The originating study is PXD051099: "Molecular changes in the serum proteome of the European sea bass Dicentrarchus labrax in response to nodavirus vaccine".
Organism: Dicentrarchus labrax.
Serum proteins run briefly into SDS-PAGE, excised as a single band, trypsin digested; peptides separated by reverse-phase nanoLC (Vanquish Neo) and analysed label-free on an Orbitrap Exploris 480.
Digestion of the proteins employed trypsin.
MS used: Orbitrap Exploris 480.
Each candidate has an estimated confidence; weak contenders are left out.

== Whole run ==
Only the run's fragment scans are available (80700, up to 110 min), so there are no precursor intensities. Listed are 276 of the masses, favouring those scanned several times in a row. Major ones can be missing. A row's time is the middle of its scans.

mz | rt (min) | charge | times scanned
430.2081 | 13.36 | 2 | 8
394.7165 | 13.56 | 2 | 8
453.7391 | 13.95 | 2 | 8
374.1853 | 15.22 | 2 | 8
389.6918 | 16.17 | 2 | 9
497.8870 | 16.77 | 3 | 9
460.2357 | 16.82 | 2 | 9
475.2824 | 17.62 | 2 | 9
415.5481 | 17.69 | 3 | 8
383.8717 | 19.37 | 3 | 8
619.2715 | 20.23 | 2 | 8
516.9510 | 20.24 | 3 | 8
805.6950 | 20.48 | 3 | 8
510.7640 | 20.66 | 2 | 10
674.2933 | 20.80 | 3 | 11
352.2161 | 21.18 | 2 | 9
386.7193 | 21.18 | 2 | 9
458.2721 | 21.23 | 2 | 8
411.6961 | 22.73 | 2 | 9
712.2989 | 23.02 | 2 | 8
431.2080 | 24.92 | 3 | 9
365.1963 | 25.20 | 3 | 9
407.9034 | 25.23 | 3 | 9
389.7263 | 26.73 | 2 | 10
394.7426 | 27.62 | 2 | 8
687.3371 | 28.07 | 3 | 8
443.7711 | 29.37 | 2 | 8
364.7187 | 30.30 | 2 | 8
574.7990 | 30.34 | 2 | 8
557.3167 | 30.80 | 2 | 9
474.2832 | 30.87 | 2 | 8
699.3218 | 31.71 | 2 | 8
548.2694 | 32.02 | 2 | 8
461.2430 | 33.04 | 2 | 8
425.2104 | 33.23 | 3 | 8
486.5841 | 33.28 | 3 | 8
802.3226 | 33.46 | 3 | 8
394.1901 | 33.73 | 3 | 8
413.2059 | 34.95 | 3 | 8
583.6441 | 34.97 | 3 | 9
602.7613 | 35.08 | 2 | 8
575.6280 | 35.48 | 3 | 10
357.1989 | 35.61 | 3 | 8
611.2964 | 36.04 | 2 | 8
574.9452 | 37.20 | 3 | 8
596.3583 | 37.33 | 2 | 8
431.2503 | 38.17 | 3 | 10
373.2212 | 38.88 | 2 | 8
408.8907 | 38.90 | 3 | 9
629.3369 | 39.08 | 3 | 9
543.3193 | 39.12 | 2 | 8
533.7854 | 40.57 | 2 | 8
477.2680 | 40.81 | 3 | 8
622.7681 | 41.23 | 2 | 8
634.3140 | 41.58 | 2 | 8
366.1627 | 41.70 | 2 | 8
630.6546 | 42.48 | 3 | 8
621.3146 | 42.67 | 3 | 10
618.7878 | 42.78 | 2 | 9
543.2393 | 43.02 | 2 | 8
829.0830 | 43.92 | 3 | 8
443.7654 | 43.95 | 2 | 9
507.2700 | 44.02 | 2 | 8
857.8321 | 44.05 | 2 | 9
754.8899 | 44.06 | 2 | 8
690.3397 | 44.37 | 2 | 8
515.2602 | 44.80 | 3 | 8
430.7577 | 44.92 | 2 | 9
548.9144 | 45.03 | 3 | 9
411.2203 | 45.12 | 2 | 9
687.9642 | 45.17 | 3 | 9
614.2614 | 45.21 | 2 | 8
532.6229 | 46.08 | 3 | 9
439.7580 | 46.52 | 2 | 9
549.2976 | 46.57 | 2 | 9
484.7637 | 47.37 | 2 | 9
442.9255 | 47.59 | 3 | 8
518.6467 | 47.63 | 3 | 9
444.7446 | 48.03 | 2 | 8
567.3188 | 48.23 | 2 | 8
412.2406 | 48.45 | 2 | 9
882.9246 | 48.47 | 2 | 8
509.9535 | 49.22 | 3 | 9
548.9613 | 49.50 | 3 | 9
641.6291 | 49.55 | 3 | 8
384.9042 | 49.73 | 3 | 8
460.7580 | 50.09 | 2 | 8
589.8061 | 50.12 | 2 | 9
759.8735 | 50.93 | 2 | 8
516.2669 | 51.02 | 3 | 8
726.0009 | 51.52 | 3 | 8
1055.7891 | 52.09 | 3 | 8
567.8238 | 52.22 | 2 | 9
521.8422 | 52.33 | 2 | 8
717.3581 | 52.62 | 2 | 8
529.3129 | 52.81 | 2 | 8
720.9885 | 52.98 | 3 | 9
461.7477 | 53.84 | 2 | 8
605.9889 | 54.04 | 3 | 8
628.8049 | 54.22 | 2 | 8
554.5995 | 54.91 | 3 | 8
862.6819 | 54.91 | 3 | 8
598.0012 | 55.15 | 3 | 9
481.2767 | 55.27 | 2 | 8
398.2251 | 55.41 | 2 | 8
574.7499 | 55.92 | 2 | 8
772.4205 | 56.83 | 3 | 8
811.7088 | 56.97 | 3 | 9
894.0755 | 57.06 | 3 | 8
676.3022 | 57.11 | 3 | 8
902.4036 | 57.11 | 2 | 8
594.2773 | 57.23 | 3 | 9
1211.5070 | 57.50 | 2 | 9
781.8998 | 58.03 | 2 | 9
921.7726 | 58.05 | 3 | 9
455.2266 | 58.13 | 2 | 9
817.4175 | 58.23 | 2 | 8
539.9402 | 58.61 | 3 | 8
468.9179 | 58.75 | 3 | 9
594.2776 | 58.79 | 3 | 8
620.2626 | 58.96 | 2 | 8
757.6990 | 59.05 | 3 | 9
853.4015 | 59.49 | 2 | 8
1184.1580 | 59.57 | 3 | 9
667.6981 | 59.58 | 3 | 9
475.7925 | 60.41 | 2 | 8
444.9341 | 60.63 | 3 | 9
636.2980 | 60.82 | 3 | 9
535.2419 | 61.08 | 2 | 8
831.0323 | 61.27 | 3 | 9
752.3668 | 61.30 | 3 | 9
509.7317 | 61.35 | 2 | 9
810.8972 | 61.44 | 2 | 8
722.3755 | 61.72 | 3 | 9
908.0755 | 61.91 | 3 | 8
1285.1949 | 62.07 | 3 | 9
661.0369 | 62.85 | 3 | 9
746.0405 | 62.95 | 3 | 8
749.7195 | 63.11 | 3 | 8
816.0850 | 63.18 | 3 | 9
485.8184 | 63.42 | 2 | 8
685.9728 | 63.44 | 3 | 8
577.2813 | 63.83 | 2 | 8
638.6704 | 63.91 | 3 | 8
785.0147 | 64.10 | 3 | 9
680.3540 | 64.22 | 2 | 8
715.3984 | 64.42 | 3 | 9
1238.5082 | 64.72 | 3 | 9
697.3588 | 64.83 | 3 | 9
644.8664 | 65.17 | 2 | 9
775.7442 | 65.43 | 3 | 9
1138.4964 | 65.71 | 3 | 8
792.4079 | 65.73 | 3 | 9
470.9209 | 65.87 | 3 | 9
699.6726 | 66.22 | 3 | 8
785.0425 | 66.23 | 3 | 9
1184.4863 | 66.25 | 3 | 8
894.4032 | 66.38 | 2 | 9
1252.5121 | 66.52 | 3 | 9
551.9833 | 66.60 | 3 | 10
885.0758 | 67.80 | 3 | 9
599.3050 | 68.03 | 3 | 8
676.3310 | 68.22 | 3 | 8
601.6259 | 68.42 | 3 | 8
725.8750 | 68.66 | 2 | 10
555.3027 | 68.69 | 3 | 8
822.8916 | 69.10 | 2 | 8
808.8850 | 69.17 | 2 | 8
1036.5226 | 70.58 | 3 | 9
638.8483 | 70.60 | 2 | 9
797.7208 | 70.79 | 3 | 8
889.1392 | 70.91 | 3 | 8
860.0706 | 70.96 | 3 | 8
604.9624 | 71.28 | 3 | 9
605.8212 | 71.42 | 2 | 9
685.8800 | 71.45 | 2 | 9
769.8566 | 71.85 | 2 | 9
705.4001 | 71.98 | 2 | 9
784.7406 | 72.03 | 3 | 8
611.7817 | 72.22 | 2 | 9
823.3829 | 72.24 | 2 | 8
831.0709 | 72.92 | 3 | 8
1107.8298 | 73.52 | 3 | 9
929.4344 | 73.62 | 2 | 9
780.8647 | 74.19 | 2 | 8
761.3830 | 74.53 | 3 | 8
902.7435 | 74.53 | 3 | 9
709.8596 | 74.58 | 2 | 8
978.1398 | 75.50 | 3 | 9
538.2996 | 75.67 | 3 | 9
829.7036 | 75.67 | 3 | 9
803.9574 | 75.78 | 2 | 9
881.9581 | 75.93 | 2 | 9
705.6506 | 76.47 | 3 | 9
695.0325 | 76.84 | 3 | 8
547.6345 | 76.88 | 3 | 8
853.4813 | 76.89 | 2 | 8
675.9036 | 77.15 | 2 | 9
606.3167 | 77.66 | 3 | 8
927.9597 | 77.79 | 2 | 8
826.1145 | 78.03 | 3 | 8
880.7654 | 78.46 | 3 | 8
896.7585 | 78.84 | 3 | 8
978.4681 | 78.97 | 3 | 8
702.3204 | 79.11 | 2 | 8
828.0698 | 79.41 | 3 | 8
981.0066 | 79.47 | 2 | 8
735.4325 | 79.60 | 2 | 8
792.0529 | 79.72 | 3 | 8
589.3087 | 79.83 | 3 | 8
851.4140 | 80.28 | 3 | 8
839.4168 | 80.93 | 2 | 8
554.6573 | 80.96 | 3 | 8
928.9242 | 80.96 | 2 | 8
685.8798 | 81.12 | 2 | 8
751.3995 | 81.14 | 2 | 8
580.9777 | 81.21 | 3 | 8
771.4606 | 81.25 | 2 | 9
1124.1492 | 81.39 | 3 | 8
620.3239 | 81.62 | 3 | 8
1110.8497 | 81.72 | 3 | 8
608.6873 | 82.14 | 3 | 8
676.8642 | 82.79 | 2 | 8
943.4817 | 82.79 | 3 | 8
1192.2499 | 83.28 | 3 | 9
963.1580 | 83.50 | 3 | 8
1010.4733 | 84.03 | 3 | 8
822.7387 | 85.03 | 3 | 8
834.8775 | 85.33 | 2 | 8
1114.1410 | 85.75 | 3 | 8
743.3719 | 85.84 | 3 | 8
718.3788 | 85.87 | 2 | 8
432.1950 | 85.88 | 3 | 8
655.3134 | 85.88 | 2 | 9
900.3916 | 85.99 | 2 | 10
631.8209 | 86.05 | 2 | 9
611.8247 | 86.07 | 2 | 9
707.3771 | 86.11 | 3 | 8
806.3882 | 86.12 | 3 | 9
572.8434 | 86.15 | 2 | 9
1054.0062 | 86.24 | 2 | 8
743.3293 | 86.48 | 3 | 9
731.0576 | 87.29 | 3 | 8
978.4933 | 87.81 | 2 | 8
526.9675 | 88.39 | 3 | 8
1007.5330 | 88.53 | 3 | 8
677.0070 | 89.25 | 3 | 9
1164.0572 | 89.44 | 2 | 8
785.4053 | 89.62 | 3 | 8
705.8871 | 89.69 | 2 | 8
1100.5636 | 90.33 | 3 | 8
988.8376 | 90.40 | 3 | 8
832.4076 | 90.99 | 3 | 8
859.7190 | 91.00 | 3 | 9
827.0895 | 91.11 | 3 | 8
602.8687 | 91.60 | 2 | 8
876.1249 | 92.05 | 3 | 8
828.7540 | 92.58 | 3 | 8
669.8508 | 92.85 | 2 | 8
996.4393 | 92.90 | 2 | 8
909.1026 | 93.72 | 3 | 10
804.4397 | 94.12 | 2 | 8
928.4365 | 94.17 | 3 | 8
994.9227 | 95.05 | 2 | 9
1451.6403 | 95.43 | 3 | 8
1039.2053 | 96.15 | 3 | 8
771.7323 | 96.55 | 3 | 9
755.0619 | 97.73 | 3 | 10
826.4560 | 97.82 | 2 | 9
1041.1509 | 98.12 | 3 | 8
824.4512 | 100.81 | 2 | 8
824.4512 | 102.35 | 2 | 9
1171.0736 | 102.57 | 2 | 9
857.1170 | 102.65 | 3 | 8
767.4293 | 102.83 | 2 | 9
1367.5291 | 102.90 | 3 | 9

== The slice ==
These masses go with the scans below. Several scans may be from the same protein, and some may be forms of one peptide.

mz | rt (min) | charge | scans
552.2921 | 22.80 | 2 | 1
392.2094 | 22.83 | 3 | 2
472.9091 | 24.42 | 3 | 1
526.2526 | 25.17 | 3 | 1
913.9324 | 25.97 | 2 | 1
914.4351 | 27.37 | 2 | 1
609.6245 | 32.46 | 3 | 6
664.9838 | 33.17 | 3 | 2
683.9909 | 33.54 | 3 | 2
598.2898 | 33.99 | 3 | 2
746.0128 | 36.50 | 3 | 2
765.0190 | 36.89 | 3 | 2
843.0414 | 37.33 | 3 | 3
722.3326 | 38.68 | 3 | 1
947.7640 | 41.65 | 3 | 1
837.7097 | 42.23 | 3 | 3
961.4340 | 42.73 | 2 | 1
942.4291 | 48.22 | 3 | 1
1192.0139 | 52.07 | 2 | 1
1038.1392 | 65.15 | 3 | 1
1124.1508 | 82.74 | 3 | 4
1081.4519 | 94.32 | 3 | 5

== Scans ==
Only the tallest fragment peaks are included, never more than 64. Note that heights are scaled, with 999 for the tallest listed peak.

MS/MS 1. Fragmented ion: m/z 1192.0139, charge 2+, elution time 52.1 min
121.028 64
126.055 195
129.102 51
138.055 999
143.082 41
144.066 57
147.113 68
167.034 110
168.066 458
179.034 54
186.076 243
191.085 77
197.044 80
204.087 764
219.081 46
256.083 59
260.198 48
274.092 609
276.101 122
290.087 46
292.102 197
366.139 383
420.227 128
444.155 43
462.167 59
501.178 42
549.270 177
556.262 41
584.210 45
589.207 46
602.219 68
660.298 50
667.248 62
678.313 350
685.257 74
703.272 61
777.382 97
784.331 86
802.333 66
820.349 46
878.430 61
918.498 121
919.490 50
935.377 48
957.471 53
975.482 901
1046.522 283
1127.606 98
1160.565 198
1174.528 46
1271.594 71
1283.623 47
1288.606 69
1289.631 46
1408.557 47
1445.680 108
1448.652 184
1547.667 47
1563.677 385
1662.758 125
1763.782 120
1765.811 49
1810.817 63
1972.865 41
Candidates, best first:
1. SMGADGTTVDC[+57.0215]QNAPTVEEC[+57.0215]LK: confident, 99%
Annotated peaks: 147.113 -> y1 | 260.198 -> y2 | 420.227 -> y3 | 549.270 -> y4 | 678.313 -> y5 | 777.382 -> y6 | 878.430 -> y7 | 975.482 -> y8 | 1046.522 -> y9 | 1160.565 -> y10 | 1448.652 -> y12 | 1563.677 -> y13 | 1662.758 -> y14 | 1763.782 -> y15 | 219.081 -> b2 | 276.101 -> b3 | 462.167 -> b5 | 820.349 -> b9 | 935.377 -> b10 | 1408.557 -> b14 | 129.102 -> y1-H2O | 660.298 -> y5-H2O | 957.471 -> y8-H2O | 1271.594 -> y11-NH3 | 444.155 -> b5-H2O | 501.178 -> b6-H2O | 602.219 -> b7-H2O | 703.272 -> b8-H2O | 802.333 -> b9-H2O | 191.085 -> a2 | 556.262 -> int(PTVEE)

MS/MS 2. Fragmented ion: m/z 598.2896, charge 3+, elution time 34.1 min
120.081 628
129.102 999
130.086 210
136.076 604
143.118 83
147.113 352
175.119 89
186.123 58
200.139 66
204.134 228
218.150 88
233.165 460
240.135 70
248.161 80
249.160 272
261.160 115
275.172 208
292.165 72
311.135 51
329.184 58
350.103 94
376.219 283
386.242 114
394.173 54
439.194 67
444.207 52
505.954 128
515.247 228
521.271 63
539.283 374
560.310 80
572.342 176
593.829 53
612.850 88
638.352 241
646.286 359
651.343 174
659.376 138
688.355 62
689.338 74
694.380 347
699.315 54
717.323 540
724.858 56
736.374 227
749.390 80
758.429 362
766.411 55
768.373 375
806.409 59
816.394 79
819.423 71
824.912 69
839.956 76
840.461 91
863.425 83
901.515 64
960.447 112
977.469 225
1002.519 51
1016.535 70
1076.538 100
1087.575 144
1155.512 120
Candidates, best first:
1. KEADAMAVD[-18.0106]GGQVYTAGK: probable, 90%
Annotated peaks: 147.113 -> y1 | 204.134 -> y2 | 275.172 -> y3 | 376.219 -> y4 | 539.283 -> y5 | 638.352 -> y6 | 766.411 -> y7 | 977.469 -> y10 | 1076.538 -> y11 | 329.184 -> b3 | 444.207 -> b4 | 515.247 -> b5 | 646.286 -> b6 | 717.323 -> b7 | 816.394 -> b8 | 1155.512 -> b12 | 129.102 -> y1-H2O | 130.086 -> y1-NH3 | 186.123 -> y2-H2O | 521.271 -> y5-H2O | 749.390 -> y7-NH3 | 806.409 -> y8-NH3 | 863.425 -> y9-NH3 | 960.447 -> y10-NH3 | 240.135 -> b2-H2O | 699.315 -> b7-H2O | 311.135 -> int(VD[-18.0106]GG) | 136.076 -> immonium Y

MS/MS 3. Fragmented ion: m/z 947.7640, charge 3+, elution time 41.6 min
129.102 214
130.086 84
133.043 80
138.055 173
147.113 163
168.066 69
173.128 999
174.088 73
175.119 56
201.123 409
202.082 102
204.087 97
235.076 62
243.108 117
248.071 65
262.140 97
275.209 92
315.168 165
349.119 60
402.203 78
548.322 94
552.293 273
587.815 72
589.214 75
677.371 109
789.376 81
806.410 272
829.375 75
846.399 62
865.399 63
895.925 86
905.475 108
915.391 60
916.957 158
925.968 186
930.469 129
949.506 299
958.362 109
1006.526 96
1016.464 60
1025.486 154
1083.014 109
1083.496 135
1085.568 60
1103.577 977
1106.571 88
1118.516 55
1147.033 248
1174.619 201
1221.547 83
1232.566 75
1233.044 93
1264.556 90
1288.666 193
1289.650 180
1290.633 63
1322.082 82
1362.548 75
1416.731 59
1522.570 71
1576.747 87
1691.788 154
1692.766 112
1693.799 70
Candidates, best first:
1. SINSM[+15.9949]GADGTTVDC[+57.0215]QNAPTVEEC[+57.0215]LKK: confident, 99%
Annotated peaks: 147.113 -> y1 | 275.209 -> y2 | 548.322 -> y4 | 677.371 -> y5 | 806.410 -> y6 | 905.475 -> y7 | 1006.526 -> y8 | 1103.577 -> y9 | 552.293 -> y9²⁺ | 1174.619 -> y10 | 587.815 -> y10²⁺ | 1288.666 -> y11 | 1416.731 -> y12 | 1576.747 -> y13 | 1691.788 -> y14 | 846.399 -> y14²⁺ | 895.925 -> y15²⁺ | 1025.486 -> y18²⁺ | 1083.014 -> y19²⁺ | 1118.516 -> y20²⁺ | 1147.033 -> y21²⁺ | 201.123 -> b2 | 315.168 -> b3 | 402.203 -> b4 | 129.102 -> y1-H2O | 130.086 -> y1-NH3 | 789.376 -> y6-NH3 | 1085.568 -> y9-H2O | 1016.464 -> y18-H2O²⁺ | 173.128 -> a2 | 174.088 -> int(NS-CO) | 202.082 -> int(NS) | 235.076 -> int(SM[+15.9949]) | 243.108 -> int(QN) | 349.119 -> int(NSM[+15.9949]) | 133.043 -> immonium C(cam)

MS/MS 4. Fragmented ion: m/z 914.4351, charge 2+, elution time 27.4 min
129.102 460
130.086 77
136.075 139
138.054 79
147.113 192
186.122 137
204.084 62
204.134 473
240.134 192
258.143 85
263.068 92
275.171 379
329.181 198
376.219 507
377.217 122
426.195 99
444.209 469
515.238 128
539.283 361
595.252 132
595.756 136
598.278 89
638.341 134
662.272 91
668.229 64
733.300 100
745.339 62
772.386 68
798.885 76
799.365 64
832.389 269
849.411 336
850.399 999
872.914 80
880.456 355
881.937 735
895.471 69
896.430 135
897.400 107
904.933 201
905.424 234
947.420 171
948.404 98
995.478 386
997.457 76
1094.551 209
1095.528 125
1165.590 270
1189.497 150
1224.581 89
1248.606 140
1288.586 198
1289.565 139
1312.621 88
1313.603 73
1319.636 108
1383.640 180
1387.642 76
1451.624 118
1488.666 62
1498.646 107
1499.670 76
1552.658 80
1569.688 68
Candidates, best first:
1. KEADAM[+15.9949]AVDGGQVYTAGK at M+1: confident, 99%
Annotated peaks: 147.113 -> y1 | 204.134 -> y2 | 275.171 -> y3 | 376.219 -> y4 | 539.283 -> y5 | 638.341 -> y6 | 880.456 -> y9 | 995.478 -> y10 | 1094.551 -> y11 | 1165.590 -> y12 | 1312.621 -> y13 | 1383.640 -> y14 | 258.143 -> b2 | 329.181 -> b3 | 444.209 -> b4 | 515.238 -> b5 | 662.272 -> b6 | 832.389 -> b8 | 947.420 -> b9 | 1189.497 -> b12 | 595.252 -> b12²⁺ | 1288.586 -> b13 | 1451.624 -> b14 | 129.102 -> y1-H2O | 130.086 -> y1-NH3 | 186.122 -> y2-H2O | 240.134 -> b2-H2O | 426.195 -> b4-H2O | 997.457 -> b11-CH4SO | 1224.581 -> b13-CH4SO | 1387.642 -> b14-CH4SO | 881.937 -> precursor-CH4SO²⁺ | 904.933 -> precursor-H2O²⁺ | 905.424 -> precursor-NH3²⁺ | 136.075 -> immonium Y | 595.756 -> b12²⁺ isotope

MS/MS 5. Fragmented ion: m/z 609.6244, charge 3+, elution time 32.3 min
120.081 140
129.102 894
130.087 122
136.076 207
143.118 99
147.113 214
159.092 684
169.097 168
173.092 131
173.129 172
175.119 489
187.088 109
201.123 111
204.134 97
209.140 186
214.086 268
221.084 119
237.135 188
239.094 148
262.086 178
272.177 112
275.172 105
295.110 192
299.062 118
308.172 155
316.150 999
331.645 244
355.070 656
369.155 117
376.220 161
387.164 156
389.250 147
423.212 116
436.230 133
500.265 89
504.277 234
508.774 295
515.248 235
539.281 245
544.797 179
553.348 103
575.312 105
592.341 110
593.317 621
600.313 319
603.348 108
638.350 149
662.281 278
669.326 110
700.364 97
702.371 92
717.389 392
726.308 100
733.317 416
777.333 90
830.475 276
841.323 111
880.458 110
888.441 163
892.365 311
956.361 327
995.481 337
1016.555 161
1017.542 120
Compared with scan 2, this peptide measures about 34.00 Da heavier. The peaks in common include that scan's b5, y1, y2, y3, y4, y5 and y6.
Candidates, best first:
1. KEADAM[+15.9949]AVDGGQVYTAGK: confident, 99%
Annotated peaks: 147.113 -> y1 | 204.134 -> y2 | 275.172 -> y3 | 376.220 -> y4 | 539.281 -> y5 | 638.350 -> y6 | 880.458 -> y9 | 995.481 -> y10 | 515.248 -> b5 | 662.281 -> b6 | 331.645 -> b6²⁺ | 733.317 -> b7 | 129.102 -> y1-H2O | 130.087 -> y1-NH3 | 136.076 -> immonium Y

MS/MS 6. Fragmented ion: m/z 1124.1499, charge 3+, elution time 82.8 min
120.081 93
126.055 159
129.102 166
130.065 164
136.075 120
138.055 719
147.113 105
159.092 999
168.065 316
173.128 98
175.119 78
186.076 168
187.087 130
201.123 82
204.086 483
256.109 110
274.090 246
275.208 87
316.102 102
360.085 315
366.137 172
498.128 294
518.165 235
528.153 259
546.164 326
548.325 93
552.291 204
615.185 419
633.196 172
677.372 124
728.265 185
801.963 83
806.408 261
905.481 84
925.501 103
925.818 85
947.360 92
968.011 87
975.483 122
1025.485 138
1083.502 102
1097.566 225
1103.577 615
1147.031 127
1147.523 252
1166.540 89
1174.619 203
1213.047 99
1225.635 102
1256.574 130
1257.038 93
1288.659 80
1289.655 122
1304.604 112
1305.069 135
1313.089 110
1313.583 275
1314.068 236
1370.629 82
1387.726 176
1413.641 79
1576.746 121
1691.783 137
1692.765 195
Relative to scan 3, this peptide measures about 529.16 Da heavier. The peaks in common include scan 3's y9, y9²⁺, y10, y11, y13, y14, y18²⁺ and y21²⁺.
Candidates, best first:
1. C[+39.9949]DTWSINSMGADGTTVDC[+57.0215]QNAPTVEEC[+57.0215]LKK: likely, 70%
Annotated peaks: 147.113 -> y1 | 275.208 -> y2 | 548.325 -> y4 | 677.372 -> y5 | 806.408 -> y6 | 905.481 -> y7 | 1103.577 -> y9 | 552.291 -> y9²⁺ | 1174.619 -> y10 | 1288.659 -> y11 | 1576.746 -> y13 | 1691.783 -> y14 | 1025.485 -> y18²⁺ | 1147.031 -> y21²⁺ | 1313.089 -> y24²⁺ | 360.085 -> b3 | 546.164 -> b4 | 633.196 -> b5 | 947.360 -> b8 | 129.102 -> y1-H2O | 528.153 -> b4-H2O | 615.185 -> b5-H2O | 728.265 -> b6-H2O | 173.128 -> int(SI-CO) | 201.123 -> int(SI) | 518.165 -> int(DC[+57.0215]QN) | 159.092 -> immonium W | 1289.655 -> y11 isotope | 1313.583 -> y24²⁺ isotope

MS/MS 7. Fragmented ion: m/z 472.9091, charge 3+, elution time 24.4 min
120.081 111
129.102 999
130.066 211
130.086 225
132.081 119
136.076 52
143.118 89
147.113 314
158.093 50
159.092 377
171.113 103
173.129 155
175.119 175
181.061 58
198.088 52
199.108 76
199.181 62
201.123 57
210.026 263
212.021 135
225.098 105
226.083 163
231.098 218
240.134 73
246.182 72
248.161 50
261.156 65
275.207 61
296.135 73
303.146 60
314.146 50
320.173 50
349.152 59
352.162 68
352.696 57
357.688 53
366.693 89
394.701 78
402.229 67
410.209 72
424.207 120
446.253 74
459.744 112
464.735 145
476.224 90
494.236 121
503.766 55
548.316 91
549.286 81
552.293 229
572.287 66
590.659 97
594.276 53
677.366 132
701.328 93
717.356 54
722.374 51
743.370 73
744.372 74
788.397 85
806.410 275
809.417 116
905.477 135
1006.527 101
Relative to scan 3, this peptide measures about 1424.56 Da lighter. The peaks in common include that scan's y1, y2, y5, y6, y7, y8 and y9²⁺.
Candidates, best first:
1. QNAPTVEEC[+57.0215]LKK: confident, 99%
Annotated peaks: 147.113 -> y1 | 275.207 -> y2 | 677.366 -> y5 | 806.410 -> y6 | 905.477 -> y7 | 1006.527 -> y8 | 503.766 -> y8²⁺ | 552.293 -> y9²⁺ | 314.146 -> b3 | 129.102 -> y1-H2O | 130.086 -> y1-NH3 | 788.397 -> y6-H2O | 394.701 -> y6-H2O²⁺ | 225.098 -> b2-H2O | 226.083 -> b2-NH3 | 296.135 -> b3-H2O | 494.236 -> b5-H2O

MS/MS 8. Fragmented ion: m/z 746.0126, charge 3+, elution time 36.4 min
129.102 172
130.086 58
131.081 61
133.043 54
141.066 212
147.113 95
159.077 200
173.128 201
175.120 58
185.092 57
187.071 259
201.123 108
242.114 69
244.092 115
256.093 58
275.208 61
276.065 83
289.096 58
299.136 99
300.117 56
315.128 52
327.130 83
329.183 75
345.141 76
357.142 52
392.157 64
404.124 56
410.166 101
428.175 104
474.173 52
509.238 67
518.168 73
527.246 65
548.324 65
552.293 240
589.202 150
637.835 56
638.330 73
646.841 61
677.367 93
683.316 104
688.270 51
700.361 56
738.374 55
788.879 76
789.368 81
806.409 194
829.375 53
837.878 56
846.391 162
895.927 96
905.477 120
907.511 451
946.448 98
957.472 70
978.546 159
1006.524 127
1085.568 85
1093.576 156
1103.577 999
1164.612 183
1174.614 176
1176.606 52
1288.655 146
Against scan 7, this peptide measures about 819.31 Da heavier. Recurring here: that scan's y1, y2, y5, y6, y7, y8 and y9²⁺.
Candidates, best first:
1. ADGTTVDC[+57.0215]QNAPTVEEC[+57.0215]LKK: confident, 99%
Annotated peaks: 147.113 -> y1 | 275.208 -> y2 | 548.324 -> y4 | 677.367 -> y5 | 806.409 -> y6 | 905.477 -> y7 | 1006.524 -> y8 | 1103.577 -> y9 | 552.293 -> y9²⁺ | 1174.614 -> y10 | 1288.655 -> y11 | 788.879 -> y13²⁺ | 846.391 -> y14²⁺ | 895.927 -> y15²⁺ | 946.448 -> y16²⁺ | 187.071 -> b2 | 244.092 -> b3 | 345.141 -> b4 | 129.102 -> y1-H2O | 130.086 -> y1-NH3 | 1085.568 -> y9-H2O | 837.878 -> y14-NH3²⁺ | 327.130 -> b4-H2O | 428.175 -> b5-H2O | 527.246 -> b6-H2O | 159.077 -> a2 | 173.128 -> int(TV-CO) | 201.123 -> int(TV) | 276.065 -> int(DC[+57.0215]) | 289.096 -> int(C[+57.0215]Q) | 404.124 -> int(DC[+57.0215]Q) | 518.168 -> int(DC[+57.0215]QN) | 133.043 -> immonium C(cam)

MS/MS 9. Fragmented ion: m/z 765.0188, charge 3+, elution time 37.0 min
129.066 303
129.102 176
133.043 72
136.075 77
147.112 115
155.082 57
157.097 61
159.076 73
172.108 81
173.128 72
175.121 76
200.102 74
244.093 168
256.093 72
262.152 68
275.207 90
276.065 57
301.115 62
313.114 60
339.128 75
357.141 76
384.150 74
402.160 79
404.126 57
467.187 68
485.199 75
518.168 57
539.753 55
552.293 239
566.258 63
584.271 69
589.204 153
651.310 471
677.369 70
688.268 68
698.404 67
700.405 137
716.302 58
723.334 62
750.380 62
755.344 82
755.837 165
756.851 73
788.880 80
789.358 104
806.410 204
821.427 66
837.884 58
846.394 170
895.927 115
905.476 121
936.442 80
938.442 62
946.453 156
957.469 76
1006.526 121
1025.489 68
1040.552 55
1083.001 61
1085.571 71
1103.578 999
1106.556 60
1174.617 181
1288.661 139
Compared with scan 8, the neutral mass is about 57.02 Da heavier. The peaks in common include scan 8's y9, y9²⁺, y10, y11, y13²⁺, y14²⁺, y15²⁺ and y16²⁺. Moved by the same mass: scan 8's b2 to 244.093 (b3 here), b3 to 301.115 (b4 here), b4 to 402.160 (b5 here).
Candidates, best first:
1. GADGTTVDC[+57.0215]QNAPTVEEC[+57.0215]LKK: confident, 99%
Annotated peaks: 147.112 -> y1 | 275.207 -> y2 | 677.369 -> y5 | 806.410 -> y6 | 905.476 -> y7 | 1006.526 -> y8 | 1103.578 -> y9 | 552.293 -> y9²⁺ | 1174.617 -> y10 | 1288.661 -> y11 | 788.880 -> y13²⁺ | 846.394 -> y14²⁺ | 895.927 -> y15²⁺ | 946.453 -> y16²⁺ | 1025.489 -> y18²⁺ | 1083.001 -> y19²⁺ | 129.066 -> b2 | 244.093 -> b3 | 301.115 -> b4 | 402.160 -> b5 | 129.102 -> y1-H2O | 1085.571 -> y9-H2O | 837.884 -> y14-NH3²⁺ | 384.150 -> b5-H2O | 485.199 -> b6-H2O | 584.271 -> b7-H2O | 159.076 -> int(GT) | 276.065 -> int(DC[+57.0215]) | 404.126 -> int(DC[+57.0215]Q) | 518.168 -> int(DC[+57.0215]QN) | 133.043 -> immonium C(cam)

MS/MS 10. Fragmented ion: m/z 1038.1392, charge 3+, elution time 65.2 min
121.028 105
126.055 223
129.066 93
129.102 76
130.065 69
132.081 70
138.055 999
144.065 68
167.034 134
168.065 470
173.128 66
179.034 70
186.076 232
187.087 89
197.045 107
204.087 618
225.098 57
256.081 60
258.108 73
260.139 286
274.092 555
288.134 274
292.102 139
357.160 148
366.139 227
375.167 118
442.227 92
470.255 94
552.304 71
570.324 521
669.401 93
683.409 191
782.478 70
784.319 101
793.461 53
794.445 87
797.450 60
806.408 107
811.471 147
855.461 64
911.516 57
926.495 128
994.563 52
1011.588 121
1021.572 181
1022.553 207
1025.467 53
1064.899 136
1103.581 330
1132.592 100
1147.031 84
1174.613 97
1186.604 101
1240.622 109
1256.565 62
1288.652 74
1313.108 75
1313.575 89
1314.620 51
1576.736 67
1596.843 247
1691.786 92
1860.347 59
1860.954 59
Compared with scan 9, the neutral mass is about 819.36 Da heavier. Recurring here: scan 9's y6, y9, y10, y11 and y18²⁺.
Candidates, best first:
1. TWSINSMGADGTTVDC[+57.0215]QNAPTVEEC[+57.0215]LKK: probable, 90%
Annotated peaks: 806.408 -> y6 | 1103.581 -> y9 | 1174.613 -> y10 | 1288.652 -> y11 | 1576.736 -> y13 | 1691.786 -> y14 | 1025.467 -> y18²⁺ | 1147.031 -> y21²⁺ | 1313.108 -> y24²⁺ | 288.134 -> b2 | 375.167 -> b3 | 129.102 -> y1-H2O | 357.160 -> b3-H2O | 260.139 -> a2

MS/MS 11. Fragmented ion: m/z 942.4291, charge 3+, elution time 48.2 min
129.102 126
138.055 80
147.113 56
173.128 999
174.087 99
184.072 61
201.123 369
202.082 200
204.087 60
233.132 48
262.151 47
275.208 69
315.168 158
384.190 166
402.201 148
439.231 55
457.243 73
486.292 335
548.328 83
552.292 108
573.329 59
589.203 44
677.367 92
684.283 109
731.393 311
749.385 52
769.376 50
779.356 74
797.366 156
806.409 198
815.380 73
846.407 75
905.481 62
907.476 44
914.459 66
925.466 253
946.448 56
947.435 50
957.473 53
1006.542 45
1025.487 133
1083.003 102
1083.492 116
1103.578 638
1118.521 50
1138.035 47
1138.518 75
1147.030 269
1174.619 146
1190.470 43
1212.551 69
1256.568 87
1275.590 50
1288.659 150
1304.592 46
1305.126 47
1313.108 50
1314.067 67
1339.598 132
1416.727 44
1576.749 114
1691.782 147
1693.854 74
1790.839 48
Against scan 3, the neutral mass is about 16.00 Da lighter. The peaks in common include that scan's y11, y12, y13, y14, y18²⁺, y19²⁺, y20²⁺ and y21²⁺.
Candidates, best first:
1. SINSMGADGTTVDC[+57.0215]QNAPTVEEC[+57.0215]LKK: confident, 99%
Annotated peaks: 147.113 -> y1 | 275.208 -> y2 | 548.328 -> y4 | 677.367 -> y5 | 806.409 -> y6 | 905.481 -> y7 | 1006.542 -> y8 | 1103.578 -> y9 | 552.292 -> y9²⁺ | 1174.619 -> y10 | 1288.659 -> y11 | 1416.727 -> y12 | 1576.749 -> y13 | 1691.782 -> y14 | 1790.839 -> y15 | 946.448 -> y16²⁺ | 1025.487 -> y18²⁺ | 1083.003 -> y19²⁺ | 1118.521 -> y20²⁺ | 1147.030 -> y21²⁺ | 1212.551 -> y22²⁺ | 1313.108 -> y24²⁺ | 201.123 -> b2 | 315.168 -> b3 | 402.201 -> b4 | 129.102 -> y1-H2O | 1138.035 -> y21-H2O²⁺ | 1138.518 -> y21-NH3²⁺ | 1304.592 -> y24-NH3²⁺ | 384.190 -> b4-H2O | 173.128 -> a2 | 174.087 -> int(NS-CO) | 184.072 -> int(NS-H2O) | 202.082 -> int(NS)

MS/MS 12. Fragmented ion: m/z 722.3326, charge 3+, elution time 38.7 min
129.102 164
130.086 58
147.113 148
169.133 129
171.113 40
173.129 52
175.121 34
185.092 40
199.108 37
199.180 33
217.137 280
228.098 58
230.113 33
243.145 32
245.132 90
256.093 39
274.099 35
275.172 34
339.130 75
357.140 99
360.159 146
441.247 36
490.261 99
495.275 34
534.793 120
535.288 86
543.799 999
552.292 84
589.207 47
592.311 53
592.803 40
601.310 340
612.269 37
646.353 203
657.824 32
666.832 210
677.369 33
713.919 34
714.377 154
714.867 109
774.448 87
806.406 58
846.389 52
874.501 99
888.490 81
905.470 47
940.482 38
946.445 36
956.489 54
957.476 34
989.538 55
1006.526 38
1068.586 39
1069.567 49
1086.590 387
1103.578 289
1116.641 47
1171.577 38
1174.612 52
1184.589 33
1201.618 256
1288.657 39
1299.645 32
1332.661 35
Against scan 8, the neutral mass is about 71.04 Da lighter. Recurring here: scan 8's y7, y8, y9, y9²⁺, y10, y11, y14²⁺ and y16²⁺. Moved by the same mass: scan 8's b4 to 274.099 (b3 here).
Candidates, best first:
1. DGTTVDC[+57.0215]QNAPTVEEC[+57.0215]LKK: confident, 99%
Annotated peaks: 147.113 -> y1 | 677.369 -> y5 | 806.406 -> y6 | 905.470 -> y7 | 1006.526 -> y8 | 1103.578 -> y9 | 552.292 -> y9²⁺ | 1174.612 -> y10 | 1288.657 -> y11 | 846.389 -> y14²⁺ | 946.445 -> y16²⁺ | 274.099 -> b3 | 129.102 -> y1-H2O | 130.086 -> y1-NH3 | 256.093 -> b3-H2O | 357.140 -> b4-H2O

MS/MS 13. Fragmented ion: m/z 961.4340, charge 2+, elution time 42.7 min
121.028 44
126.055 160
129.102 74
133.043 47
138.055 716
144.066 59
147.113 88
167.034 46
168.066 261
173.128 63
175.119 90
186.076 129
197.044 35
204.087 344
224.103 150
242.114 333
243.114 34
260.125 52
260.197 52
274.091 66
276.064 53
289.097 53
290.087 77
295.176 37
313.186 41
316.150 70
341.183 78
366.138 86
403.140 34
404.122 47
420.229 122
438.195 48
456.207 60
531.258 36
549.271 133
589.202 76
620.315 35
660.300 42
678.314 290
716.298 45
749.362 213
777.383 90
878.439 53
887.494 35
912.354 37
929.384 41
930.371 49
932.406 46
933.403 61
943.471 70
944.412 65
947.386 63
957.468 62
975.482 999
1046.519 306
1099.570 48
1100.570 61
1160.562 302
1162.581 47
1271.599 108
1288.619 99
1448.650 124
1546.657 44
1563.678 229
Relative to scan 1, the neutral mass is about 461.16 Da lighter. Shared peaks include scan 1's y4, y5, y6, y8, y9, y10, y12 and y13. Shifted by that mass: that scan's b14 to 947.386 (b9 here).
Candidates, best first:
1. GTTVDC[+57.0215]QNAPTVEEC[+57.0215]LK: confident, 99%
Annotated peaks: 147.113 -> y1 | 260.197 -> y2 | 420.229 -> y3 | 549.271 -> y4 | 678.314 -> y5 | 777.383 -> y6 | 975.482 -> y8 | 1046.519 -> y9 | 1160.562 -> y10 | 1288.619 -> y11 | 1448.650 -> y12 | 1563.678 -> y13 | 260.125 -> b3 | 947.386 -> b9 | 129.102 -> y1-H2O | 531.258 -> y4-H2O | 660.300 -> y5-H2O | 957.468 -> y8-H2O | 1271.599 -> y11-NH3 | 1546.657 -> y13-NH3 | 242.114 -> b3-H2O | 341.183 -> b4-H2O | 456.207 -> b5-H2O | 929.384 -> b9-H2O | 930.371 -> b9-NH3 | 276.064 -> int(DC[+57.0215]) | 289.097 -> int(C[+57.0215]Q) | 316.150 -> int(TVD) | 403.140 -> int(C[+57.0215]QN) | 404.122 -> int(DC[+57.0215]Q) | 133.043 -> immonium C(cam)

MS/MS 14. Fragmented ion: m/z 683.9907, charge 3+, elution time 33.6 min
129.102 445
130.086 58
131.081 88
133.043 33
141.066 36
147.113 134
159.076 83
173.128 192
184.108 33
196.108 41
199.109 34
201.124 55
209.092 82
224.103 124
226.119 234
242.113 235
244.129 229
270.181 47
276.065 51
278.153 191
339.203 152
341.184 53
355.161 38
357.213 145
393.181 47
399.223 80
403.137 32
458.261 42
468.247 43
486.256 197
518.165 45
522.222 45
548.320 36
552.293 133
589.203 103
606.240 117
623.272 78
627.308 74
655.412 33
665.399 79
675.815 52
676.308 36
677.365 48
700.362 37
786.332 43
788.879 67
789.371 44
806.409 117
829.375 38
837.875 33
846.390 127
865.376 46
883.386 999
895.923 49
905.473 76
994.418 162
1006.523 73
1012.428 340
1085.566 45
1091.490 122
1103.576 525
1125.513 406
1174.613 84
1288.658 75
Compared with scan 12, this peptide measures about 115.03 Da lighter. Shared peaks include scan 12's y6, y7, y8, y9, y9²⁺, y10, y11 and y14²⁺. Moved by the same mass: that scan's b3 to 159.076 (b2 here).
Candidates, best first:
1. GTTVDC[+57.0215]QNAPTVEEC[+57.0215]LKK: confident, 99%
Annotated peaks: 147.113 -> y1 | 548.320 -> y4 | 677.365 -> y5 | 806.409 -> y6 | 905.473 -> y7 | 1006.523 -> y8 | 1103.576 -> y9 | 552.293 -> y9²⁺ | 1174.613 -> y10 | 1288.658 -> y11 | 788.879 -> y13²⁺ | 846.390 -> y14²⁺ | 895.923 -> y15²⁺ | 159.076 -> b2 | 129.102 -> y1-H2O | 130.086 -> y1-NH3 | 1085.566 -> y9-H2O | 837.875 -> y14-NH3²⁺ | 141.066 -> b2-H2O | 242.113 -> b3-H2O | 341.184 -> b4-H2O | 131.081 -> a2 | 403.137 -> int(C[+57.0215]QN) | 518.165 -> int(DC[+57.0215]QN) | 133.043 -> immonium C(cam)

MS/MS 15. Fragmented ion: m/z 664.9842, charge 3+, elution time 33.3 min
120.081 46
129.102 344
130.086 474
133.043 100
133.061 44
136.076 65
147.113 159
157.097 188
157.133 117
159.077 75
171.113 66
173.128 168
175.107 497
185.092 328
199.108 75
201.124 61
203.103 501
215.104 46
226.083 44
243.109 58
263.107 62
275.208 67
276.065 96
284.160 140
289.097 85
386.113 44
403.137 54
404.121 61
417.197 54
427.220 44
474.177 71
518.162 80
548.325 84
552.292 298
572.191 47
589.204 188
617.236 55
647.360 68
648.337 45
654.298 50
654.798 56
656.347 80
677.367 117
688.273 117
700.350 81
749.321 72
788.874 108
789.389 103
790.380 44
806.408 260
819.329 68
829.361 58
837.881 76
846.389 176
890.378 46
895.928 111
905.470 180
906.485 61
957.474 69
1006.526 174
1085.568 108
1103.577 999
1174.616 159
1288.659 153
Compared with scan 14, the neutral mass is about 57.02 Da lighter. Recurring here: that scan's y8, y9, y9²⁺, y10, y11, y13²⁺, y14²⁺ and y15²⁺.
Candidates, best first:
1. TTVDC[+57.0215]QNAPTVEEC[+57.0215]LKK: confident, 99%
Annotated peaks: 147.113 -> y1 | 275.208 -> y2 | 548.325 -> y4 | 677.367 -> y5 | 806.408 -> y6 | 905.470 -> y7 | 1006.526 -> y8 | 1103.577 -> y9 | 552.292 -> y9²⁺ | 1174.616 -> y10 | 1288.659 -> y11 | 788.874 -> y13²⁺ | 846.389 -> y14²⁺ | 895.928 -> y15²⁺ | 203.103 -> b2 | 417.197 -> b4 | 819.329 -> b7 | 890.378 -> b8 | 129.102 -> y1-H2O | 130.086 -> y1-NH3 | 789.389 -> y6-NH3 | 1085.568 -> y9-H2O | 700.350 -> y12-NH3²⁺ | 837.881 -> y14-NH3²⁺ | 185.092 -> b2-H2O | 284.160 -> b3-H2O | 175.107 -> a2 | 171.113 -> int(PT-CO) | 173.128 -> int(TV-CO) | 199.108 -> int(PT) | 201.124 -> int(TV) | 215.104 -> int(VD) | 243.109 -> int(QN) | 276.065 -> int(DC[+57.0215]) | 289.097 -> int(C[+57.0215]Q) | 403.137 -> int(C[+57.0215]QN) | 404.121 -> int(DC[+57.0215]Q) | 427.220 -> int(PTVE) | 474.177 -> int(C[+57.0215]QNA) | 518.162 -> int(DC[+57.0215]QN) | 133.043 -> immonium C(cam)

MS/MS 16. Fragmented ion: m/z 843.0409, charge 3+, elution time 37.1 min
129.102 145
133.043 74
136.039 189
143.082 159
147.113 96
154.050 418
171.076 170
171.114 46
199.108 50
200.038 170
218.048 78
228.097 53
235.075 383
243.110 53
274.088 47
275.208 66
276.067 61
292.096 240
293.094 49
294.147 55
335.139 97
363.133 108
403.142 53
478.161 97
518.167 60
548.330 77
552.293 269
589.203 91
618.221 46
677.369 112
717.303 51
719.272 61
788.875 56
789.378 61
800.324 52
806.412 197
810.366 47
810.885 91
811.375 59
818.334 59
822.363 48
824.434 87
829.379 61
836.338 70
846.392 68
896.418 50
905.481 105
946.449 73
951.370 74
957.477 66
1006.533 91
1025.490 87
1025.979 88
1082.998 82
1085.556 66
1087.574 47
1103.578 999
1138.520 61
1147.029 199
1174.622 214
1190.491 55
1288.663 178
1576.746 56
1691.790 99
Compared with scan 3, the neutral mass is about 314.17 Da lighter. The peaks in common include that scan's y10, y11, y13, y14, y14²⁺, y18²⁺, y19²⁺ and y21²⁺.
Candidates, best first:
1. SM[+15.9949]GADGTTVDC[+57.0215]QNAPTVEEC[+57.0215]LKK: confident, 99%
Annotated peaks: 147.113 -> y1 | 275.208 -> y2 | 548.330 -> y4 | 677.369 -> y5 | 806.412 -> y6 | 905.481 -> y7 | 1006.533 -> y8 | 1103.578 -> y9 | 552.293 -> y9²⁺ | 1174.622 -> y10 | 1288.663 -> y11 | 1576.746 -> y13 | 788.875 -> y13²⁺ | 1691.790 -> y14 | 846.392 -> y14²⁺ | 946.449 -> y16²⁺ | 1025.490 -> y18²⁺ | 1082.998 -> y19²⁺ | 1147.029 -> y21²⁺ | 235.075 -> b2 | 292.096 -> b3 | 363.133 -> b4 | 478.161 -> b5 | 836.338 -> b9 | 951.370 -> b10 | 129.102 -> y1-H2O | 789.378 -> y6-NH3 | 1085.556 -> y9-H2O | 1138.520 -> y21-NH3²⁺ | 171.076 -> b2-CH4SO | 228.097 -> b3-CH4SO | 274.088 -> b3-H2O | 618.221 -> b7-H2O | 719.272 -> b8-H2O | 818.334 -> b9-H2O | 335.139 -> a4 | 171.114 -> int(PT-CO) | 199.108 -> int(PT) | 243.110 -> int(QN) | 276.067 -> int(DC[+57.0215]) | 403.142 -> int(C[+57.0215]QN) | 518.167 -> int(DC[+57.0215]QN) | 133.043 -> immonium C(cam)

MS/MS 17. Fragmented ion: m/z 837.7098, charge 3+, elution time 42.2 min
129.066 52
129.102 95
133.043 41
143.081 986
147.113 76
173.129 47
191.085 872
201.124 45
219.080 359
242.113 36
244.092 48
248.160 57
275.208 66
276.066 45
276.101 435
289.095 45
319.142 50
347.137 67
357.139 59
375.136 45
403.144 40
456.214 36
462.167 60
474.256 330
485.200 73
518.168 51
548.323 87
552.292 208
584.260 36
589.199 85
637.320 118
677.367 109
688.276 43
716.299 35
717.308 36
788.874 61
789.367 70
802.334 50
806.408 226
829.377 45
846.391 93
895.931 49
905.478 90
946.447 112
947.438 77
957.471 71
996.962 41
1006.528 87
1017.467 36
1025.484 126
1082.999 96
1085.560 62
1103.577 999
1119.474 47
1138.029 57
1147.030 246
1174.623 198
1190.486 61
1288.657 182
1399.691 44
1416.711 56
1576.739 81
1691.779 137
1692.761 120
Relative to scan 16, the neutral mass is about 15.99 Da lighter. Recurring here: that scan's y13, y13²⁺, y14, y14²⁺, y16²⁺, y18²⁺, y19²⁺ and y21²⁺. Shifted by that mass: scan 16's b2 to 219.080, b3 to 276.101, b4 to 347.137, b5 to 462.167.
Candidates, best first:
1. SMGADGTTVDC[+57.0215]QNAPTVEEC[+57.0215]LKK: confident, 99%
Annotated peaks: 147.113 -> y1 | 275.208 -> y2 | 548.323 -> y4 | 677.367 -> y5 | 806.408 -> y6 | 905.478 -> y7 | 1006.528 -> y8 | 1103.577 -> y9 | 552.292 -> y9²⁺ | 1174.623 -> y10 | 1288.657 -> y11 | 1416.711 -> y12 | 1576.739 -> y13 | 788.874 -> y13²⁺ | 1691.779 -> y14 | 846.391 -> y14²⁺ | 895.931 -> y15²⁺ | 946.447 -> y16²⁺ | 996.962 -> y17²⁺ | 1025.484 -> y18²⁺ | 1082.999 -> y19²⁺ | 1147.030 -> y21²⁺ | 219.080 -> b2 | 276.101 -> b3 | 347.137 -> b4 | 462.167 -> b5 | 129.102 -> y1-H2O | 1085.560 -> y9-H2O | 1399.691 -> y12-NH3 | 1138.029 -> y21-H2O²⁺ | 802.334 -> b9-H2O | 191.085 -> a2 | 319.142 -> a4 | 129.066 -> int(GA) | 173.129 -> int(TV-CO) | 201.124 -> int(TV) | 244.092 -> int(GAD) | 276.066 -> int(DC[+57.0215]) | 289.095 -> int(C[+57.0215]Q) | 375.136 -> int(VDC[+57.0215]) | 518.168 -> int(DC[+57.0215]QN) | 133.043 -> immonium C(cam)

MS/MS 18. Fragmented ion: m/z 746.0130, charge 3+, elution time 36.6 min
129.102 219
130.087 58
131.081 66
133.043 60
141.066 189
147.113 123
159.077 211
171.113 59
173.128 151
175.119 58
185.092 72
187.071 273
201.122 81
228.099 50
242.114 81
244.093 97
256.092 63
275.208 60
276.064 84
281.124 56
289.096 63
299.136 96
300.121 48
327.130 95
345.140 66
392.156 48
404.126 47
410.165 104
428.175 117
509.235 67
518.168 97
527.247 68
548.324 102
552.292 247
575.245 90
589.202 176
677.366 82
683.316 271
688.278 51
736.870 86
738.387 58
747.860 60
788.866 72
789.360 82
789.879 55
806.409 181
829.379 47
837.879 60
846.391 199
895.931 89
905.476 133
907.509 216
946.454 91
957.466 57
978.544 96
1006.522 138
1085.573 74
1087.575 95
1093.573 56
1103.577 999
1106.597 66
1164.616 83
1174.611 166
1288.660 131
The same precursor as scan 8 and at about the same time. The peaks in common include that scan's y8, y9, y9²⁺, y10, y11, y14²⁺, y15²⁺ and y16²⁺.
Candidates, best first:
1. ADGTTVDC[+57.0215]QNAPTVEEC[+57.0215]LKK: confident, 99%
Annotated peaks: 147.113 -> y1 | 275.208 -> y2 | 548.324 -> y4 | 677.366 -> y5 | 806.409 -> y6 | 905.476 -> y7 | 1006.522 -> y8 | 1103.577 -> y9 | 552.292 -> y9²⁺ | 1174.611 -> y10 | 1288.660 -> y11 | 846.391 -> y14²⁺ | 895.931 -> y15²⁺ | 946.454 -> y16²⁺ | 187.071 -> b2 | 244.093 -> b3 | 345.140 -> b4 | 129.102 -> y1-H2O | 130.087 -> y1-NH3 | 1085.573 -> y9-H2O | 837.879 -> y14-NH3²⁺ | 327.130 -> b4-H2O | 428.175 -> b5-H2O | 527.247 -> b6-H2O | 159.077 -> a2 | 173.128 -> int(TV-CO) | 201.122 -> int(TV) | 276.064 -> int(DC[+57.0215]) | 289.096 -> int(C[+57.0215]Q) | 404.126 -> int(DC[+57.0215]Q) | 518.168 -> int(DC[+57.0215]QN) | 133.043 -> immonium C(cam)

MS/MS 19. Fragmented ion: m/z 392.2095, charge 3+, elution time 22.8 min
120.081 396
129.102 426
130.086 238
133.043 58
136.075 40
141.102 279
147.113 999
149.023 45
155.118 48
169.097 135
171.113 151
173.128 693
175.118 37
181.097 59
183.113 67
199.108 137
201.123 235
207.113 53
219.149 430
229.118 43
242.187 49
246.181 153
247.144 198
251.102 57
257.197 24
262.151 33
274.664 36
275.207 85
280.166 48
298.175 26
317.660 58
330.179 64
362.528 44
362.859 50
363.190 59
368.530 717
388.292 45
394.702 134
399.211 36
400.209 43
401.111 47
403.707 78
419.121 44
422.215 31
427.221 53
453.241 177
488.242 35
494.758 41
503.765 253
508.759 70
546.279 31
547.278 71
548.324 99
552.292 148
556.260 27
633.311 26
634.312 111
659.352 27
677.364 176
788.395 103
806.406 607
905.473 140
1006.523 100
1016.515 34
Relative to scan 7, this peptide measures about 242.10 Da lighter. Recurring here: that scan's y1, y2, y5, y6, y7, y8, y8²⁺ and y9²⁺.
Candidates, best first:
1. APTVEEC[+57.0215]LKK: confident, 99%
Annotated peaks: 147.113 -> y1 | 275.207 -> y2 | 388.292 -> y3 | 548.324 -> y4 | 274.664 -> y4²⁺ | 677.364 -> y5 | 806.406 -> y6 | 403.707 -> y6²⁺ | 905.473 -> y7 | 453.241 -> y7²⁺ | 1006.523 -> y8 | 503.765 -> y8²⁺ | 552.292 -> y9²⁺ | 368.530 -> y9³⁺ | 169.097 -> b2 | 129.102 -> y1-H2O | 130.086 -> y1-NH3 | 257.197 -> y2-H2O | 659.352 -> y5-H2O | 330.179 -> y5-H2O²⁺ | 788.395 -> y6-H2O | 394.702 -> y6-H2O²⁺ | 494.758 -> y8-H2O²⁺ | 141.102 -> a2 | 171.113 -> int(PT-CO) | 173.128 -> int(TV-CO) | 181.097 -> int(PT-H2O) | 183.113 -> int(TV-H2O) | 199.108 -> int(PT) | 201.123 -> int(TV) | 229.118 -> int(VE) | 242.187 -> int(LK) | 280.166 -> int(PTV-H2O) | 298.175 -> int(PTV) | 401.111 -> int(EEC[+57.0215]-H2O) | 419.121 -> int(EEC[+57.0215]) | 427.221 -> int(PTVE) | 556.260 -> int(PTVEE) | 133.043 -> immonium C(cam)

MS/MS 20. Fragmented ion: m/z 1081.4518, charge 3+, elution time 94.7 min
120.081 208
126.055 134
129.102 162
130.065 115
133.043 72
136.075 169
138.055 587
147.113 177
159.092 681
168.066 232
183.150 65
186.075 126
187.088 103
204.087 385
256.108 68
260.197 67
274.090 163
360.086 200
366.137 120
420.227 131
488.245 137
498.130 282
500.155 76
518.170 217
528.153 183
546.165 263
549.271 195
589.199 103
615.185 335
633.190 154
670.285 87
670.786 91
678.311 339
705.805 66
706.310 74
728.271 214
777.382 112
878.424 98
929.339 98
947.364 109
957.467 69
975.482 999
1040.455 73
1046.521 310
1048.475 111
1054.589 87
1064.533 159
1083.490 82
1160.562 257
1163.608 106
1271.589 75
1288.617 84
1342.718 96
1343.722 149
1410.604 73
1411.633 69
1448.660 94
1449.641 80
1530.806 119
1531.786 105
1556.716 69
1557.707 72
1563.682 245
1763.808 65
Candidates, best first: unassigned

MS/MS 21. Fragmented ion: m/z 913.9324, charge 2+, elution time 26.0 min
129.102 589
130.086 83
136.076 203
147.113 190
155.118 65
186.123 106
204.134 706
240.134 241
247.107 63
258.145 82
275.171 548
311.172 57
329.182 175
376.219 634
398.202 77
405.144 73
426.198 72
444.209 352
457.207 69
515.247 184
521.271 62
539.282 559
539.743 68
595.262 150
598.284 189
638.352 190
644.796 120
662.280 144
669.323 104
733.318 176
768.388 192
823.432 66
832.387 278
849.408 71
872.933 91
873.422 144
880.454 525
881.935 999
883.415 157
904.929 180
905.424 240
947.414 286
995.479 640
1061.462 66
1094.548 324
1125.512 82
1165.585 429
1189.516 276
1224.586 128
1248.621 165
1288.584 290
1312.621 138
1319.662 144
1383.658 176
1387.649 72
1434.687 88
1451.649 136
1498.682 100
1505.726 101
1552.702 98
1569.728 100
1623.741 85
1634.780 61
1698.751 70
Same neutral mass as scan 5, at another charge, but 6 min earlier. The peaks in common include scan 5's y1, y2, y3, y4, y5, y6, y9 and y10.
Candidates, best first:
1. KEADAM[+15.9949]AVDGGQVYTAGK: confident, 99%
Annotated peaks: 147.113 -> y1 | 204.134 -> y2 | 275.171 -> y3 | 376.219 -> y4 | 539.282 -> y5 | 638.352 -> y6 | 823.432 -> y8 | 880.454 -> y9 | 995.479 -> y10 | 1094.548 -> y11 | 1165.585 -> y12 | 1312.621 -> y13 | 1383.658 -> y14 | 1498.682 -> y15 | 1569.728 -> y16 | 1698.751 -> y17 | 258.145 -> b2 | 329.182 -> b3 | 444.209 -> b4 | 515.247 -> b5 | 662.280 -> b6 | 733.318 -> b7 | 832.387 -> b8 | 947.414 -> b9 | 1061.462 -> b11 | 1189.516 -> b12 | 595.262 -> b12²⁺ | 1288.584 -> b13 | 644.796 -> b13²⁺ | 1451.649 -> b14 | 1552.702 -> b15 | 1623.741 -> b16 | 129.102 -> y1-H2O | 130.086 -> y1-NH3 | 186.123 -> y2-H2O | 521.271 -> y5-H2O | 1248.621 -> y13-CH4SO | 1319.662 -> y14-CH4SO | 1434.687 -> y15-CH4SO | 1505.726 -> y16-CH4SO | 240.134 -> b2-H2O | 311.172 -> b3-H2O | 426.198 -> b4-H2O | 598.284 -> b6-CH4SO | 669.323 -> b7-CH4SO | 768.388 -> b8-CH4SO | 883.415 -> b9-CH4SO | 1125.512 -> b12-CH4SO | 1224.586 -> b13-CH4SO | 1387.649 -> b14-CH4SO | 881.935 -> precursor-CH4SO²⁺ | 904.929 -> precursor-H2O²⁺ | 905.424 -> precursor-NH3²⁺ | 405.144 -> int(ADAM[+15.9949]) | 136.076 -> immonium Y

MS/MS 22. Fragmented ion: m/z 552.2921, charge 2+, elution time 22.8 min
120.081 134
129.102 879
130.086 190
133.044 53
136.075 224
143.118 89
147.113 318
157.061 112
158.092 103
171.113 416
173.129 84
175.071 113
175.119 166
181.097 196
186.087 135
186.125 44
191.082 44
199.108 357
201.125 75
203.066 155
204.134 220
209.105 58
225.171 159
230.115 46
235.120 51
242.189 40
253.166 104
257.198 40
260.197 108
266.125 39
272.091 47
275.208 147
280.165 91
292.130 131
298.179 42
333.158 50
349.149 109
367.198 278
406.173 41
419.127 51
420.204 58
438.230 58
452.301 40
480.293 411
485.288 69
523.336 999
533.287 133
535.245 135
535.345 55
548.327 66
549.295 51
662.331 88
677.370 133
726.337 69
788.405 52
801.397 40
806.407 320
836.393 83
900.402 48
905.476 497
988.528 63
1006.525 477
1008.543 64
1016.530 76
Relative to scan 19, this peptide measures about 71.04 Da lighter. The peaks in common include that scan's y1, y2, y4, y5, y6, y7 and y8.
Candidates, best first:
1. PTVEEC[+57.0215]LKK: confident, 99%
Annotated peaks: 147.113 -> y1 | 275.208 -> y2 | 548.327 -> y4 | 677.370 -> y5 | 806.407 -> y6 | 905.476 -> y7 | 1006.525 -> y8 | 199.108 -> b2 | 298.179 -> b3 | 129.102 -> y1-H2O | 130.086 -> y1-NH3 | 257.198 -> y2-H2O | 181.097 -> b2-H2O | 280.165 -> b3-H2O | 171.113 -> a2 | 133.044 -> immonium C(cam)

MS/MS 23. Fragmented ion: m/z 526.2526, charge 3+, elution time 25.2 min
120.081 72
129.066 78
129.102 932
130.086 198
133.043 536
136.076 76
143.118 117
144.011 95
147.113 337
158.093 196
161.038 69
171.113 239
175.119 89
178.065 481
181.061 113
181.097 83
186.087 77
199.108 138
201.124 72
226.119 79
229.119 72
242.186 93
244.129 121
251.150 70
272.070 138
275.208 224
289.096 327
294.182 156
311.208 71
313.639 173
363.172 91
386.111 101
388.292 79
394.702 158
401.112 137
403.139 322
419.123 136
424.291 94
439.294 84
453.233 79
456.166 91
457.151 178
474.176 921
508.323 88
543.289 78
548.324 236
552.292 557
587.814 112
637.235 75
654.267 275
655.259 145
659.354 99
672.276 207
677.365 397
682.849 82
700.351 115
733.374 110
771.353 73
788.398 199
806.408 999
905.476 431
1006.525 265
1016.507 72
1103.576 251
Compared with scan 7, this peptide measures about 160.03 Da heavier. The peaks in common include scan 7's y1, y2, y5, y6, y7, y8 and y9²⁺. Moved by the same mass: scan 7's b3 to 474.176 (b4 here).
Candidates, best first:
1. C[+57.0215]QNAPTVEEC[+57.0215]LKK: confident, 99%
Annotated peaks: 147.113 -> y1 | 275.208 -> y2 | 388.292 -> y3 | 548.324 -> y4 | 677.365 -> y5 | 806.408 -> y6 | 905.476 -> y7 | 1006.525 -> y8 | 1103.576 -> y9 | 552.292 -> y9²⁺ | 587.814 -> y10²⁺ | 289.096 -> b2 | 403.139 -> b3 | 474.176 -> b4 | 672.276 -> b6 | 771.353 -> b7 | 129.102 -> y1-H2O | 130.086 -> y1-NH3 | 659.354 -> y5-H2O | 788.398 -> y6-H2O | 394.702 -> y6-H2O²⁺ | 543.289 -> y9-H2O²⁺ | 700.351 -> y12-NH3²⁺ | 272.070 -> b2-NH3 | 386.111 -> b3-NH3 | 456.166 -> b4-H2O | 457.151 -> b4-NH3 | 654.267 -> b6-H2O | 133.043 -> a1 | 158.093 -> int(NA-CO) | 171.113 -> int(PT-CO) | 181.097 -> int(PT-H2O) | 186.087 -> int(NA) | 199.108 -> int(PT) | 201.124 -> int(TV) | 229.119 -> int(VE) | 242.186 -> int(LK) | 401.112 -> int(EEC[+57.0215]-H2O) | 419.123 -> int(EEC[+57.0215])

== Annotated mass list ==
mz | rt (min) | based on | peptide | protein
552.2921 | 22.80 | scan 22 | PTVEEC[+57.0215]LKK | Serotransferrin (A0A8C4EEN9)
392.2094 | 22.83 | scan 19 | APTVEEC[+57.0215]LKK | Serotransferrin (A0A8C4EEN9)
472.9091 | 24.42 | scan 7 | QNAPTVEEC[+57.0215]LKK | Serotransferrin (A0A8C4EEN9)
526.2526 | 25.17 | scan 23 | C[+57.0215]QNAPTVEEC[+57.0215]LKK | Serotransferrin (A0A8C4EEN9)
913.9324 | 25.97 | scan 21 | KEADAM[+15.9949]AVDGGQVYTAGK | Serotransferrin (A0A8C4EEN9)
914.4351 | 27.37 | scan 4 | KEADAM[+15.9949]AVDGGQVYTAGK at M+1 | Serotransferrin (A0A8C4EEN9)
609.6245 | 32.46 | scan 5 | KEADAM[+15.9949]AVDGGQVYTAGK | Serotransferrin (A0A8C4EEN9)
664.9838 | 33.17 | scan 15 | TTVDC[+57.0215]QNAPTVEEC[+57.0215]LKK | Serotransferrin (A0A8C4EEN9)
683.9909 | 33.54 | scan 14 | GTTVDC[+57.0215]QNAPTVEEC[+57.0215]LKK | Serotransferrin (A0A8C4EEN9)
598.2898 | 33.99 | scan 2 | KEADAMAVD[-18.0106]GGQVYTAGK | Serotransferrin (A0A8C4EEN9)
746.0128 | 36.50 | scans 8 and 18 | ADGTTVDC[+57.0215]QNAPTVEEC[+57.0215]LKK | Serotransferrin (A0A8C4EEN9)
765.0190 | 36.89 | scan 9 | GADGTTVDC[+57.0215]QNAPTVEEC[+57.0215]LKK | Serotransferrin (A0A8C4EEN9)
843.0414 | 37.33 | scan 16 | SM[+15.9949]GADGTTVDC[+57.0215]QNAPTVEEC[+57.0215]LKK | Serotransferrin (A0A8C4EEN9)
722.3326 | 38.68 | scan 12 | DGTTVDC[+57.0215]QNAPTVEEC[+57.0215]LKK | Serotransferrin (A0A8C4EEN9)
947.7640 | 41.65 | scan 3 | SINSM[+15.9949]GADGTTVDC[+57.0215]QNAPTVEEC[+57.0215]LKK | Serotransferrin (A0A8C4EEN9)
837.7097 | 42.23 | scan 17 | SMGADGTTVDC[+57.0215]QNAPTVEEC[+57.0215]LKK | Serotransferrin (A0A8C4EEN9)
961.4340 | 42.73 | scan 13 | GTTVDC[+57.0215]QNAPTVEEC[+57.0215]LK | Serotransferrin (A0A8C4EEN9)
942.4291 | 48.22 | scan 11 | SINSMGADGTTVDC[+57.0215]QNAPTVEEC[+57.0215]LKK | Serotransferrin (A0A8C4EEN9)
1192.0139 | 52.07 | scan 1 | SMGADGTTVDC[+57.0215]QNAPTVEEC[+57.0215]LK | Serotransferrin (A0A8C4EEN9)
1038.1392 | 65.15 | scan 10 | TWSINSMGADGTTVDC[+57.0215]QNAPTVEEC[+57.0215]LKK | Serotransferrin (A0A8C4EEN9)
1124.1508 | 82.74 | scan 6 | C[+39.9949]DTWSINSMGADGTTVDC[+57.0215]QNAPTVEEC[+57.0215]LKK (uncertain) | Serotransferrin (A0A8C4EEN9), if the peptide is right
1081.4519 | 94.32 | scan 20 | unknown | -

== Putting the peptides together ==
- Scans 1, 2, 3, 4, 5, 7, 8, 9, 10, 11, 12, 13, 14, 15, 16, 17, 18, 19, 21, 22 and 23: 15 peptides of Serotransferrin (A0A8C4EEN9). These scans cover residues 356-383 and 387-404 of its 685 residues. Scan 6 may belong here too.